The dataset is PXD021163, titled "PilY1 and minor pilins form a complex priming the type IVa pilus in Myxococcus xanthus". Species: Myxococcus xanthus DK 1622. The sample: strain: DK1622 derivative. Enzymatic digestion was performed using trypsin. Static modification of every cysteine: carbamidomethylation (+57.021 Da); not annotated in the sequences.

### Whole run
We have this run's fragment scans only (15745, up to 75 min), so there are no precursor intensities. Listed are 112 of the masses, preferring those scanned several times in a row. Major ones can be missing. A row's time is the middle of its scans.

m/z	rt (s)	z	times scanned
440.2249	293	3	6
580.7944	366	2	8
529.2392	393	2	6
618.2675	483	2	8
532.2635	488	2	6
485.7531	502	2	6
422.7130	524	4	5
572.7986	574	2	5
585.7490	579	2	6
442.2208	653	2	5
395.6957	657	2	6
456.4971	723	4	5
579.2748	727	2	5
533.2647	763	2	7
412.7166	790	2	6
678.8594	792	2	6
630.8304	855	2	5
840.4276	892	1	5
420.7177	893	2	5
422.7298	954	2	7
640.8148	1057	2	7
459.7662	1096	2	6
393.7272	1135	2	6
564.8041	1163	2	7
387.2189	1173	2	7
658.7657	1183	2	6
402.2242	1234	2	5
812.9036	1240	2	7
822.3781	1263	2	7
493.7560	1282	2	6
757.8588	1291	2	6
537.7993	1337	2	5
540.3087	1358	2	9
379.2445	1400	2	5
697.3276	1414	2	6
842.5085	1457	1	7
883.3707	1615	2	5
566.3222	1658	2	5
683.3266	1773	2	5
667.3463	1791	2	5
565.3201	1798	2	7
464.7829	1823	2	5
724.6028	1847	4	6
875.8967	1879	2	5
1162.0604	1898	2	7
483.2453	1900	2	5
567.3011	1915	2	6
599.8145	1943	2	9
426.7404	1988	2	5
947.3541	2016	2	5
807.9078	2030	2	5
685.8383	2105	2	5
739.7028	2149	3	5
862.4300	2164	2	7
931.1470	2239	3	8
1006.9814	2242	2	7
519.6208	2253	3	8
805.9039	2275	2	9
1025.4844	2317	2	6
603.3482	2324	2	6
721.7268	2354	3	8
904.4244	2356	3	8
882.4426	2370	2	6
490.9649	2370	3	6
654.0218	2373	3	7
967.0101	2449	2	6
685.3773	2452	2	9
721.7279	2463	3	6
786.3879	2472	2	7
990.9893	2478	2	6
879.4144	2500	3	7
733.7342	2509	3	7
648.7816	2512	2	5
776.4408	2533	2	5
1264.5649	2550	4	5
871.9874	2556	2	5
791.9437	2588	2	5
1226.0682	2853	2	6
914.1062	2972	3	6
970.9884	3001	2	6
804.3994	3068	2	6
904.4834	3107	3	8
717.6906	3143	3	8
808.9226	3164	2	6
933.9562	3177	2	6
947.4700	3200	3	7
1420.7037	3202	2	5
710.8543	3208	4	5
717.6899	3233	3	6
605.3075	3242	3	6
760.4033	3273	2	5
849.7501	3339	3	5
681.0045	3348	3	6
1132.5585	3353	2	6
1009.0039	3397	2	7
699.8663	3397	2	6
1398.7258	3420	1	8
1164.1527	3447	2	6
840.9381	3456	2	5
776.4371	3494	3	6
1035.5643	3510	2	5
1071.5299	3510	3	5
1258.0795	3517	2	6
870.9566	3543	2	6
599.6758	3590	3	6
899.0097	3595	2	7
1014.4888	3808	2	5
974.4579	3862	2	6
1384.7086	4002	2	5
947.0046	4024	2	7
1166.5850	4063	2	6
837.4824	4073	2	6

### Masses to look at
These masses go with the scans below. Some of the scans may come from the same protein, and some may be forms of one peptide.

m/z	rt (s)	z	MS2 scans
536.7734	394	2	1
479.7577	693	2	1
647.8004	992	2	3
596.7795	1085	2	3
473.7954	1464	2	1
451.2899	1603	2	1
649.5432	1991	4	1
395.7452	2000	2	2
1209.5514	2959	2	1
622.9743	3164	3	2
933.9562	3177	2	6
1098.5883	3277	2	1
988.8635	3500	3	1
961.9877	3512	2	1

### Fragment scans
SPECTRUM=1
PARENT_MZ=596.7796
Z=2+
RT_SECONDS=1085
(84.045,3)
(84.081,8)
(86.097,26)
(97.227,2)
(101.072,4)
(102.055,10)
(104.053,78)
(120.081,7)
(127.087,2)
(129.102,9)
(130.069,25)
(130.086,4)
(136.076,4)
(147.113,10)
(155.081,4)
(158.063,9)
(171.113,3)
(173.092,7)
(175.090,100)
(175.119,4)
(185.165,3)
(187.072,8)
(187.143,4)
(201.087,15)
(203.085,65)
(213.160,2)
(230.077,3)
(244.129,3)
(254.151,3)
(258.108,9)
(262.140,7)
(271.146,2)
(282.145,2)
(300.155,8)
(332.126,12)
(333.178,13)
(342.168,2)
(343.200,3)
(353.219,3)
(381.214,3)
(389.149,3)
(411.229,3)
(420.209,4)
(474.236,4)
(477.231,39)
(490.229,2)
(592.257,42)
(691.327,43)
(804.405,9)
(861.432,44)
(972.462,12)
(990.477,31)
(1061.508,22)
Fragment ions: 147.11 y1, 262.14 y2, 333.18 y3, 420.21 y4, 477.23 y5, 592.26 y6, 691.33 y7, 804.41 y8, 861.43 y9, 990.48 y10, 1061.51 y11, 203.09 b2, 332.13 b3, 389.15 b4, 129.10 y1-18, 130.09 y1-17, 244.13 y2-18, 972.46 y10-18, 175.09 a2, 171.11 internal GL, 173.09 internal AE-28, 185.17 internal LV-28, 187.07 internal EG, 201.09 internal AE, 213.16 internal LV, 258.11 internal AEG, 282.15 internal EGL-18, 300.16 internal EGL, 84.05 Imm-E-18, 84.08 Imm-K-17, 86.10 Imm-L/I, 102.06 Imm-E, 104.05 Imm-M
Possible identities:
* MAEGLVDGSADK	0.99

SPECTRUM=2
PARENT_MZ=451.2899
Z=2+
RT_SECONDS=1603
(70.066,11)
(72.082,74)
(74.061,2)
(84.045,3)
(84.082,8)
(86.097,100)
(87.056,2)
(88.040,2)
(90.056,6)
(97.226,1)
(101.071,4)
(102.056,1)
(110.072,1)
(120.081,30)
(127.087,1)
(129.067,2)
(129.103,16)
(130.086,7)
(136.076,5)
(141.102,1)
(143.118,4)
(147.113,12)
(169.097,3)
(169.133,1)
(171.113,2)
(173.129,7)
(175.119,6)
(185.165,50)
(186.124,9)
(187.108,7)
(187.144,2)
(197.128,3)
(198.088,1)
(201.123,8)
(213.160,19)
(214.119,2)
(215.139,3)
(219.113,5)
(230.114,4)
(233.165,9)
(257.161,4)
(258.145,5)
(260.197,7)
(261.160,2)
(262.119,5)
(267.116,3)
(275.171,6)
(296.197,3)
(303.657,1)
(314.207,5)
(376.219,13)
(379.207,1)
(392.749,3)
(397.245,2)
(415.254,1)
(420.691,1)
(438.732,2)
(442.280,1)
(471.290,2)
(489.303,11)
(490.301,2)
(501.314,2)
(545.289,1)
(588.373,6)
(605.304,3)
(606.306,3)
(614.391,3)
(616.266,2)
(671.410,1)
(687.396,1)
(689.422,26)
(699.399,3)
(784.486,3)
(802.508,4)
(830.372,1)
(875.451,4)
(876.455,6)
Fragment ions: 147.11 y1, 275.17 y2, 376.22 y3, 489.30 y4, 588.37 y5, 689.42 y6, 802.51 y7, 213.16 b2, 314.21 b3, 129.10 y1-18, 130.09 y1-17, 257.16 y2-18, 258.15 y2-17, 471.29 y4-18, 671.41 y6-18, 784.49 y7-18, 392.75 y7-18^2, 296.20 b3-18, 185.17 a2, 442.28 parent-18^2, 173.13 internal TV-28, 187.14 internal LT-28, 197.13 internal LT-18, 201.12 internal TV, 215.14 internal LT, 230.11 internal TQ, 415.25 internal TVLT, 72.08 Imm-V, 74.06 Imm-T, 84.05 Imm-Q-17, 84.08 Imm-K-17, 86.10 Imm-L/I, 101.07 Imm-Q
Possible identities:
* VLTVLTQK	0.99

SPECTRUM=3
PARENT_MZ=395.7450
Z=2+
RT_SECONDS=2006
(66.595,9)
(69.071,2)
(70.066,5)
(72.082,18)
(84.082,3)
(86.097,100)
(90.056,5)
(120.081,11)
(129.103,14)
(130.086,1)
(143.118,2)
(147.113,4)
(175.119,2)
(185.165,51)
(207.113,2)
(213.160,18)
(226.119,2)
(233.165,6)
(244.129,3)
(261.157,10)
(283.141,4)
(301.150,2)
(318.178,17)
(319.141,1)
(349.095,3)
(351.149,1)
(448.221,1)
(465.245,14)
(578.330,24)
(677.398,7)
Fragment ions: 147.11 y1, 261.16 y2, 318.18 y3, 465.25 y4, 578.33 y5, 677.40 y6, 213.16 b2, 129.10 y1-18, 130.09 y1-17, 244.13 y2-17, 301.15 y3-17, 448.22 y4-17, 185.17 a2, 319.14 internal FGN, 72.08 Imm-V, 84.08 Imm-K-17, 86.10 Imm-L/I, 120.08 Imm-F
Possible identities:
* IVLFGNK	0.99

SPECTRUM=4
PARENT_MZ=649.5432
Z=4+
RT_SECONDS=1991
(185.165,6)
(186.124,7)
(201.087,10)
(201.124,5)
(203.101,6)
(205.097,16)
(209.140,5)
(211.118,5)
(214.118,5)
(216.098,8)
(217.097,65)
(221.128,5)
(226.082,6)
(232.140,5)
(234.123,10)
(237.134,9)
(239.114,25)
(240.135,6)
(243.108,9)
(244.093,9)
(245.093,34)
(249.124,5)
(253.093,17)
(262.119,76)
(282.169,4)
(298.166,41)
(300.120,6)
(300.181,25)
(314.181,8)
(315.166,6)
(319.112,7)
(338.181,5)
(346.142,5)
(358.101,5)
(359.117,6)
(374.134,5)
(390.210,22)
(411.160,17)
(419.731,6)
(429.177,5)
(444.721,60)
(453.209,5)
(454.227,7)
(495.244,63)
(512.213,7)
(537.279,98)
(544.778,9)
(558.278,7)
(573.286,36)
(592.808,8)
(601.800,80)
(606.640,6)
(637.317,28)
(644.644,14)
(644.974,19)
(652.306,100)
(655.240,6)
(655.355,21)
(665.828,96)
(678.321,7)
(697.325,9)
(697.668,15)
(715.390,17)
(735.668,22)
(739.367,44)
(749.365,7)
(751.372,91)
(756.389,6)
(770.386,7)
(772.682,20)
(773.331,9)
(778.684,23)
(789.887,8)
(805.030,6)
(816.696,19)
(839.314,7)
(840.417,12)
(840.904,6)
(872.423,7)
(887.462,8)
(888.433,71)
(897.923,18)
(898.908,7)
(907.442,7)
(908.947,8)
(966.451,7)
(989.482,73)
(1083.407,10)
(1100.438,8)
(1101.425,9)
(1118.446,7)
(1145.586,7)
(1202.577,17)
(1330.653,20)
Fragment ions: 232.14 y2, 390.21 y4, 537.28 y5, 652.31 y6, 751.37 y7, 888.43 y8, 444.72 y8^2, 989.48 y9, 495.24 y9^2, 544.78 y10^2, 573.29 y11^2, 601.80 y12^2, 637.32 y13^2, 1330.65 y14, 665.83 y14^2, 739.37 y15^2, 789.89 y16^2, 840.42 y17^2, 897.92 y18^2, 966.45 y19^2, 644.64 y19^3, 678.32 y20^3, 697.33 y21^3, 735.67 y22^3, 778.68 y23^3, 816.70 y24^3, 262.12 b2, 1118.45 b10, 245.09 b2-17, 374.13 b3-17, 1100.44 b10-18, 234.12 a2, 201.12 internal VT, 203.10 internal TT, 205.10 internal FG, 209.14 internal HV-28, 211.12 internal TH-28, 214.12 internal GGV, 216.10 internal GTG, 221.13 internal TF-28, 226.08 internal NE-18, 237.13 internal HV, 239.11 internal TH, 243.11 internal GAGG, 244.09 internal NE, 249.12 internal TF, 253.09 internal HD, 315.17 internal GGVT, 338.18 internal VTH, 359.12 internal NED, 411.16 internal DGTH, 453.21 internal THVD, 644.97 y19^3 M+1
Possible identities:
* FNEDGTHDTTFGAGGVTHVDFGTGR	0.99

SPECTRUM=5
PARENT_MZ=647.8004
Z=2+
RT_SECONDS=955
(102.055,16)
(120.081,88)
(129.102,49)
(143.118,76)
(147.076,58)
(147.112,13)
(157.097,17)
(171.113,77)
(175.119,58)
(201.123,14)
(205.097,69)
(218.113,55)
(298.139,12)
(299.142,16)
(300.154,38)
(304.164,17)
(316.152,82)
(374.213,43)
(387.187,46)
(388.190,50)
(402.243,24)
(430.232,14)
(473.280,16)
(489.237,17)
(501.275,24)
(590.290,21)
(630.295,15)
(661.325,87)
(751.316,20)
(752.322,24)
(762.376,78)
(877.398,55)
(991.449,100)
Fragment ions: 175.12 y1, 374.21 y3, 489.24 y4, 590.29 y5, 661.33 y6, 762.38 y7, 877.40 y8, 991.45 y9, 205.10 b2, 304.16 b3, 129.10 internal GV-28, 157.10 internal GV, 120.08 Imm-F
Possible identities:
* FGVNDTATDAQR	0.90

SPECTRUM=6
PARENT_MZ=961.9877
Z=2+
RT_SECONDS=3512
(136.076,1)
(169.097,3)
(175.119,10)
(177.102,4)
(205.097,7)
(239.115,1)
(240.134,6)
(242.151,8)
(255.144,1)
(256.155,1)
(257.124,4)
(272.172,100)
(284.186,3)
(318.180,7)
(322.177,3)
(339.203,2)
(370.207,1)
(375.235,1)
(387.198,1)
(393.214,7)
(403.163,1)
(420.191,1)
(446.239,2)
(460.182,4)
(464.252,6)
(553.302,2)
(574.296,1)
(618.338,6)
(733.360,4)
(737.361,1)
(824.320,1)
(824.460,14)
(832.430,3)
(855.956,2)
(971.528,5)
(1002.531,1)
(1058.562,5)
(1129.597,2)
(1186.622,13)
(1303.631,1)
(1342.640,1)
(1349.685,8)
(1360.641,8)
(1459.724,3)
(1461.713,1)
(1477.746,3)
Fragment ions: 175.12 y1, 272.17 y2, 387.20 y3, 824.46 y7, 971.53 y8, 1058.56 y9, 1129.60 y10, 1186.62 y11, 1349.69 y12, 1477.75 y13, 205.10 b2, 318.18 b3, 446.24 b4, 574.30 b5, 737.36 b6, 255.14 y2-17, 1459.72 y13-18, 177.10 a2, 242.15 internal LQ, 257.12 internal QQ, 339.20 internal PQL, 370.21 internal LQQ, 136.08 Imm-Y
Possible identities:
* GFLQQYGASFPQLVDPR	0.99

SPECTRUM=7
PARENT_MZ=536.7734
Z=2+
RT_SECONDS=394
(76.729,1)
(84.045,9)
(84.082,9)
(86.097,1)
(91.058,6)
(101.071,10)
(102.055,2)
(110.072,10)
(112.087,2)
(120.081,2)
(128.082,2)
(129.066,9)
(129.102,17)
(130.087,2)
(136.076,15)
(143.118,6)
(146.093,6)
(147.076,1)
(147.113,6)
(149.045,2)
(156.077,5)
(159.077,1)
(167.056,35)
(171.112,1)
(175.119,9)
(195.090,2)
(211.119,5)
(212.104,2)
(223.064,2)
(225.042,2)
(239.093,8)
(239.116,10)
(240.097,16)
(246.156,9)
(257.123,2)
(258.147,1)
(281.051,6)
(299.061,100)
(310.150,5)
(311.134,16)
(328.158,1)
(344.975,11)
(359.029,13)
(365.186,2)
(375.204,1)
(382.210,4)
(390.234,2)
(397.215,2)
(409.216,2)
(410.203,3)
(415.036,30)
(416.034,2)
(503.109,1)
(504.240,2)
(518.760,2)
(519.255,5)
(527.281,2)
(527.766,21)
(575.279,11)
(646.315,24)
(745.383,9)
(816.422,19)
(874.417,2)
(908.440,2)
Fragment ions: 175.12 y1, 246.16 y2, 375.20 y3, 504.24 y4, 575.28 y5, 646.32 y6, 745.38 y7, 816.42 y8, 257.12 b2, 328.16 b3, 239.12 b2-18, 240.10 b2-17, 310.15 b3-18, 311.13 b3-17, 409.22 b4-18, 410.20 b4-17, 101.07 a1, 527.77 parent-18^2, 84.05 Imm-E-18, 102.06 Imm-E, 112.09 Imm-R-17
Possible identities:
* QQAVAAEEAR	0.99

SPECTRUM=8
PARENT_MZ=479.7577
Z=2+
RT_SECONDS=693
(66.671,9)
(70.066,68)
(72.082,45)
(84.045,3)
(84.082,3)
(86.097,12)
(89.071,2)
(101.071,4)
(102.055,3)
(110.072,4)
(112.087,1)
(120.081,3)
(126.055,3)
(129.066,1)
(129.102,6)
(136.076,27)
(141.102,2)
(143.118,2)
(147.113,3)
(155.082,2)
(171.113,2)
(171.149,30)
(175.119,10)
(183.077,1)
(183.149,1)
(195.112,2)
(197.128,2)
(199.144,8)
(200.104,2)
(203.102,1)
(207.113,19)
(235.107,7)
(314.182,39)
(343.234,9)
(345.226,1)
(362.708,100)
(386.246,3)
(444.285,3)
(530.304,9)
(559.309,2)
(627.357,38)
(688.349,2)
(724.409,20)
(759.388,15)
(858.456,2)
Fragment ions: 175.12 y1, 345.23 y3, 183.08 b2-18, 235.11 b4-17^2, 102.06 a1, 84.05 Imm-E-18, 86.10 Imm-L/I, 101.07 Imm-Q, 112.09 Imm-R-17
Possible identities:
* EAREQLGR	0.50
* YAPPGQAVR	0.20

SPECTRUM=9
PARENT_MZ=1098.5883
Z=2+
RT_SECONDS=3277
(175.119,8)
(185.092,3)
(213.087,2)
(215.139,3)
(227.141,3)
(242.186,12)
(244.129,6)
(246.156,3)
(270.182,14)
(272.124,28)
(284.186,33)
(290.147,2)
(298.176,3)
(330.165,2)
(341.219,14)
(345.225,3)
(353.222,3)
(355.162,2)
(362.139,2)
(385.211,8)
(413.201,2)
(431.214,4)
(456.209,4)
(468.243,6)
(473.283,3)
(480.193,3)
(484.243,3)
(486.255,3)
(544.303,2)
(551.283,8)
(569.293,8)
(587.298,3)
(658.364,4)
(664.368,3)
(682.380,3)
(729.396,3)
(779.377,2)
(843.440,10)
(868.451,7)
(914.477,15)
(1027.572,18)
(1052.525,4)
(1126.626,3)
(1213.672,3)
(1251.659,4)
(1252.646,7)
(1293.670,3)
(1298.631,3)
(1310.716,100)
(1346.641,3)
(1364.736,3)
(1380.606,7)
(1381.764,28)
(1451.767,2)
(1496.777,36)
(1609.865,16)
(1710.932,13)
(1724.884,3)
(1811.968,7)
Fragment ions: 175.12 y1, 246.16 y2, 345.23 y3, 473.28 y4, 658.36 y6, 729.40 y7, 843.44 y8, 914.48 y9, 1027.57 y10, 1126.63 y11, 1213.67 y12, 1310.72 y13, 1381.76 y14, 1496.78 y15, 1609.87 y16, 1710.93 y17, 1811.97 y18, 272.12 b3, 385.21 b4, 486.26 b5, 587.30 b6, 1293.67 y13-17, 1364.74 y14-17, 468.24 b5-18, 569.29 b6-18, 682.38 b7-18, 868.45 b9-18, 1052.53 b11-18, 244.13 a3, 185.09 internal PS, 215.14 internal LT, 270.18 internal GVL, 330.17 internal TLD, 431.21 internal TTLD
Possible identities:
* DGVLTTLDAPSVLANANAQVAR	0.99

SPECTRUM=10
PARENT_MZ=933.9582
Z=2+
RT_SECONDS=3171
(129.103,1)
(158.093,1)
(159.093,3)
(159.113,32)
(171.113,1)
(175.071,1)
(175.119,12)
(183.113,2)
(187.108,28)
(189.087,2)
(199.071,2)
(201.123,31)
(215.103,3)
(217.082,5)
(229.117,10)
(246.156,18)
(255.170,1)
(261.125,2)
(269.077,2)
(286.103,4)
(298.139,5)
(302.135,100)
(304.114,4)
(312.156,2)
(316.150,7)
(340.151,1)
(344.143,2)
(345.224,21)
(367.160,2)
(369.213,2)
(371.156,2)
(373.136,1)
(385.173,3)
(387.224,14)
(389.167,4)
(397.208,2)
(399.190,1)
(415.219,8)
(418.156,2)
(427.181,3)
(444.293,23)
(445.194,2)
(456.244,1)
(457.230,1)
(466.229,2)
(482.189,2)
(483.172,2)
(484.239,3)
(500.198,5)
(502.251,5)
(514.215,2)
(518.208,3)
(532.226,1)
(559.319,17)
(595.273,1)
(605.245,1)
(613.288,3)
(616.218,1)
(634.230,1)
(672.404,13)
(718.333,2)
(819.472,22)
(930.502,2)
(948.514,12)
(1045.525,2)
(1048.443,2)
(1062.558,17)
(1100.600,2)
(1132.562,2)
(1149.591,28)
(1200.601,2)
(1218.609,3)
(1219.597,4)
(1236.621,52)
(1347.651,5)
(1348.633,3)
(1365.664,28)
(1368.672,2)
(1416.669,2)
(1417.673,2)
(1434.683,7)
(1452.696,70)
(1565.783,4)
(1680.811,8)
Fragment ions: 175.12 y1, 246.16 y2, 345.22 y3, 444.29 y4, 559.32 y5, 672.40 y6, 819.47 y7, 948.51 y8, 1062.56 y9, 1149.59 y10, 1236.62 y11, 1365.66 y12, 1452.70 y13, 1565.78 y14, 1680.81 y15, 187.11 b2, 302.14 b3, 415.22 b4, 502.25 b5, 1048.44 b10, 158.09 y1-17, 930.50 y8-18, 1045.53 y9-17, 1132.56 y10-17, 1218.61 y11-18, 1219.60 y11-17, 1347.65 y12-18, 1348.63 y12-17, 1434.68 y13-18, 397.21 b4-18, 484.24 b5-18, 613.29 b6-18, 159.11 a2, 387.22 a4, 171.11 internal VA, 175.07 internal SS, 183.11 internal IS-18, 189.09 internal SE-28, 199.07 internal SE-18, 201.12 internal IS, 215.10 internal VD, 217.08 internal SE, 229.12 internal DI, 286.10 internal SES-18, 298.14 internal DIS-18, 304.11 internal SES, 316.15 internal DIS, 418.16 internal ESSN, 445.19 internal DISE
Possible identities:
* SVDISESSNEFLDVVAR	0.99

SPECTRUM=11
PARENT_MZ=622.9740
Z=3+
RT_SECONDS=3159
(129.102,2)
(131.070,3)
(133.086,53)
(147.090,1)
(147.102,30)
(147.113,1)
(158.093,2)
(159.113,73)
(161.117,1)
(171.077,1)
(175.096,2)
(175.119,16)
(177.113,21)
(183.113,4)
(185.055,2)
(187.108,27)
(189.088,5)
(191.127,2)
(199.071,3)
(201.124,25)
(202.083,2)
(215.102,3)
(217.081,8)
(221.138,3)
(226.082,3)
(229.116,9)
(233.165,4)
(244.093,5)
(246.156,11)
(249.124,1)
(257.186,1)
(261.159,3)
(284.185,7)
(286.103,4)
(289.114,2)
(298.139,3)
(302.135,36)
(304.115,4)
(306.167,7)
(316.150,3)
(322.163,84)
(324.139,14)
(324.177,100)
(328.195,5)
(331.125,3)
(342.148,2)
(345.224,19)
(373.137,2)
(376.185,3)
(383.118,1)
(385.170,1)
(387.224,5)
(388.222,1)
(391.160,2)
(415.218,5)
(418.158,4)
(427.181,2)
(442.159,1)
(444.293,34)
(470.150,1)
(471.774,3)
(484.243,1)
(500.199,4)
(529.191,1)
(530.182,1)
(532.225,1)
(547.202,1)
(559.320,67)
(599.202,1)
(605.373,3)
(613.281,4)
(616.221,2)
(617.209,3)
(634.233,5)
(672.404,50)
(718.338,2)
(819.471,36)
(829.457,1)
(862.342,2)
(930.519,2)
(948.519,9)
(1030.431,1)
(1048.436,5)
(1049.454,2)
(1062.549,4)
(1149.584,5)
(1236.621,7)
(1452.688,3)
Same neutral mass as scan 10, at another charge and at about the same time. Recurring here: scan 10's y5, y6, y7, y8, y9, y10, y11 and y13.
Fragment ions: 175.12 y1, 246.16 y2, 345.22 y3, 444.29 y4, 559.32 y5, 672.40 y6, 819.47 y7, 948.52 y8, 1062.55 y9, 1149.58 y10, 1236.62 y11, 1452.69 y13, 187.11 b2, 302.14 b3, 415.22 b4, 1048.44 b10, 158.09 y1-17, 328.20 y3-17, 484.24 b5-18, 613.28 b6-18, 1030.43 b10-18, 159.11 a2, 387.22 a4, 183.11 internal IS-18, 189.09 internal SE-28, 199.07 internal SE-18, 201.12 internal IS, 202.08 internal SN, 215.10 internal VD, 217.08 internal SE, 226.08 internal NE-18, 233.17 internal FL-28, 244.09 internal NE, 261.16 internal FL, 286.10 internal SES-18, 289.11 internal SSN, 298.14 internal DIS-18, 304.12 internal SES, 316.15 internal DIS, 331.13 internal SNE, 376.19 internal FLD, 391.16 internal NEF, 418.16 internal ESSN
Possible identities:
* SVDISESSNEFLDVVAR	0.99

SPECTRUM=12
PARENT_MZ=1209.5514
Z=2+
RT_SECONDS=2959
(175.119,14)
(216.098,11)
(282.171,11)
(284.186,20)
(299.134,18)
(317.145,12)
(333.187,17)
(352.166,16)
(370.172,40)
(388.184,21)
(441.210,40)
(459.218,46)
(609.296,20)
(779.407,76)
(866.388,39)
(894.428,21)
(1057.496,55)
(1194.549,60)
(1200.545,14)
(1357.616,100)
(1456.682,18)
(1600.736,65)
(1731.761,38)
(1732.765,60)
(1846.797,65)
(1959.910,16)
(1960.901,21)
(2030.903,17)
Fragment ions: 175.12 y1, 333.19 y3, 609.30 y5, 779.41 y7, 894.43 y8, 1057.50 y9, 1194.55 y10, 1357.62 y11, 1456.68 y12, 1600.74 y14, 1731.76 y15, 866.39 y15^2, 1846.80 y16, 1959.91 y17, 2030.90 y18, 216.10 b3, 317.15 b4, 388.18 b5, 459.22 b6, 299.13 b4-18, 370.17 b5-18, 441.21 b6-18, 1200.55 parent-18^2, 1732.77 y15 M+1, 1960.90 y17 M+1
Possible identities:
* SGATAALDMGSVYHYDAVFESAR	0.99

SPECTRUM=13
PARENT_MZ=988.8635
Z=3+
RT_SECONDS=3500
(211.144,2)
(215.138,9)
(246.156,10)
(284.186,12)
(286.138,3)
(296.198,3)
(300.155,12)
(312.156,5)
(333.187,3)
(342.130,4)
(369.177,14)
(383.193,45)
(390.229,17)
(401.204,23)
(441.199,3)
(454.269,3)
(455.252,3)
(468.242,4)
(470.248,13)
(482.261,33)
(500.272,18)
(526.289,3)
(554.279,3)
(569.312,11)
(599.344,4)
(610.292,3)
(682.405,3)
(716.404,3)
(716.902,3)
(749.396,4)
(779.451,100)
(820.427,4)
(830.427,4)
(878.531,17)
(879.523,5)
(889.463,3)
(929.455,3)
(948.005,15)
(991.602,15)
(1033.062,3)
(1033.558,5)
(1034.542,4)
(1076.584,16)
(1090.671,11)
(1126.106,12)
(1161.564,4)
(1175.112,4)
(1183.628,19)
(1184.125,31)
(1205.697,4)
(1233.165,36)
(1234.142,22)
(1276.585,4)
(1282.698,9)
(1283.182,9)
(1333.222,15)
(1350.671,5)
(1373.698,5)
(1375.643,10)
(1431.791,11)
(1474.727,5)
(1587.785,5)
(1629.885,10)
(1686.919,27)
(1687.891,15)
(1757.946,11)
Fragment ions: 246.16 y2, 333.19 y3, 470.25 y4, 569.31 y5, 682.41 y6, 779.45 y7, 390.23 y7^2, 878.53 y8, 991.60 y9, 1090.67 y10, 1205.70 y11, 1431.79 y13, 716.40 y13^2, 1629.89 y15, 1686.92 y16, 1757.95 y17, 948.01 y18^2, 1033.06 y20^2, 1076.58 y21^2, 1126.11 y22^2, 1183.63 y23^2, 1233.17 y24^2, 1282.70 y25^2, 1333.22 y26^2, 300.16 b3, 401.20 b4, 500.27 b5, 599.34 b6, 1175.11 y23-17^2, 383.19 b4-18, 482.26 b5-18, 211.14 internal PL, 215.14 internal IT, 342.13 internal PED, 441.20 internal PEDV, 554.28 internal PEDVL, 716.90 y13^2 M+1, 1033.56 y20^2 M+1, 1184.13 y23^2 M+1
Possible identities:
* ADITVVDVSGLHAGPTPEDVLVPLVHSAR	0.99

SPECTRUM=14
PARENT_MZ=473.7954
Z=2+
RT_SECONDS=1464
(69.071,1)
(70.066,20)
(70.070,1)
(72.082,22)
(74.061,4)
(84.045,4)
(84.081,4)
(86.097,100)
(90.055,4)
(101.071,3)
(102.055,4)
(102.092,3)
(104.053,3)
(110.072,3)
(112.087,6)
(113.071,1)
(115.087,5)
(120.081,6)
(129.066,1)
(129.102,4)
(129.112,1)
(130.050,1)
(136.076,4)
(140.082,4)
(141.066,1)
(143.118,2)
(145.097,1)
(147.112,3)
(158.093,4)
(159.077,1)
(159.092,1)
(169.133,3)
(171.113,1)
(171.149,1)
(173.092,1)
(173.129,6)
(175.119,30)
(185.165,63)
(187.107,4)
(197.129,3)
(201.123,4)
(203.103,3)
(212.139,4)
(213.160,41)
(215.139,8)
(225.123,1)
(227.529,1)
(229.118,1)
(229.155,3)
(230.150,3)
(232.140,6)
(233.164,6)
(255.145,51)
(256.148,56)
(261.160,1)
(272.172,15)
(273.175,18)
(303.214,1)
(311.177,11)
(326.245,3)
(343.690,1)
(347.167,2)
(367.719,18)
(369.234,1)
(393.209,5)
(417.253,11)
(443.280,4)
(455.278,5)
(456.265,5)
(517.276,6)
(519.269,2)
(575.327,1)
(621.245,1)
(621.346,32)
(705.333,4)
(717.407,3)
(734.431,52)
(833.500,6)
Compared with scan 3, the neutral mass is about 156.10 Da heavier. Recurring here: that scan's b2. Moved by the same mass: scan 3's y1 to 303.21 (y2 here), y2 to 417.25 (y3 here), y4 to 621.35 (y5 here), y5 to 734.43 (y6 here), y6 to 833.50 (y7 here).
Fragment ions: 175.12 y1, 303.21 y2, 417.25 y3, 621.35 y5, 311.18 y5^2, 734.43 y6, 367.72 y6^2, 833.50 y7, 213.16 b2, 326.25 b3, 158.09 y1-17, 456.27 y4-18, 717.41 y6-17, 185.17 a2, 233.16 internal LF-28, 261.16 internal LF, 72.08 Imm-V, 84.08 Imm-K-17, 86.10 Imm-L/I, 112.09 Imm-R-17, 120.08 Imm-F, 129.11 Imm-R
Possible identities:
* IVLFGNKR	0.99

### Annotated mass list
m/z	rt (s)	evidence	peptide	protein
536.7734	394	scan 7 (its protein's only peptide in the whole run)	QQAVAAEEAR	FHA domain protein (Q1D3F9) (rests on one peptide)
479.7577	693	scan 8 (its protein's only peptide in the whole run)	EAREQLGR (uncertain)	k9ap1, if the peptide is right (rests on one peptide)
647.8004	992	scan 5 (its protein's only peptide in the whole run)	FGVNDTATDAQR	Lipoprotein (Q1D1C6) (rests on one peptide)
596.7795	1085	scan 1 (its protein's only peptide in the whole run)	MAEGLVDGSADK	NADH dehydrogenase I, L subunit (Q1DDD1) (rests on one peptide)
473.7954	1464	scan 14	IVLFGNKR	Conserved domain protein (Q1D2E4)
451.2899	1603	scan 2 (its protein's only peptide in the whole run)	VLTVLTQK	rpmC (rests on one peptide)
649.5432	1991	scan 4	FNEDGTHDTTFGAGGVTHVDFGTGR	Conserved domain protein (Q1D2E4)
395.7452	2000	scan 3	IVLFGNK	Conserved domain protein (Q1D2E4)
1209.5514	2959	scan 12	SGATAALDMGSVYHYDAVFESAR	Amidohydrolase domain protein (Q1D0I0)
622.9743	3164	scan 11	SVDISESSNEFLDVVAR	Transporter, MotA/TolQ/ExbB proton channel family (Q1DCB8)
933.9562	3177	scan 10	SVDISESSNEFLDVVAR	Transporter, MotA/TolQ/ExbB proton channel family (Q1DCB8)
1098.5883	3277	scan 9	DGVLTTLDAPSVLANANAQVAR	Amidohydrolase domain protein (Q1D0I0)
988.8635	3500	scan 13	ADITVVDVSGLHAGPTPEDVLVPLVHSAR	Amidohydrolase domain protein (Q1D0I0)
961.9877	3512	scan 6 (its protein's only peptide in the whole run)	GFLQQYGASFPQLVDPR	dsbE (rests on one peptide)

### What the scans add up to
- Scans 3, 4 and 14: 3 peptides of Conserved domain protein (MXAN_5024, Q1D2E4). These scans cover residues 71-95 and 113-120 of its 493 residues.
- Scans 9, 12 and 13: 3 peptides of Amidohydrolase domain protein (MXAN_5705, Q1D0I0). These scans cover residues 114-136, 370-398 and 415-436 of its 448 residues.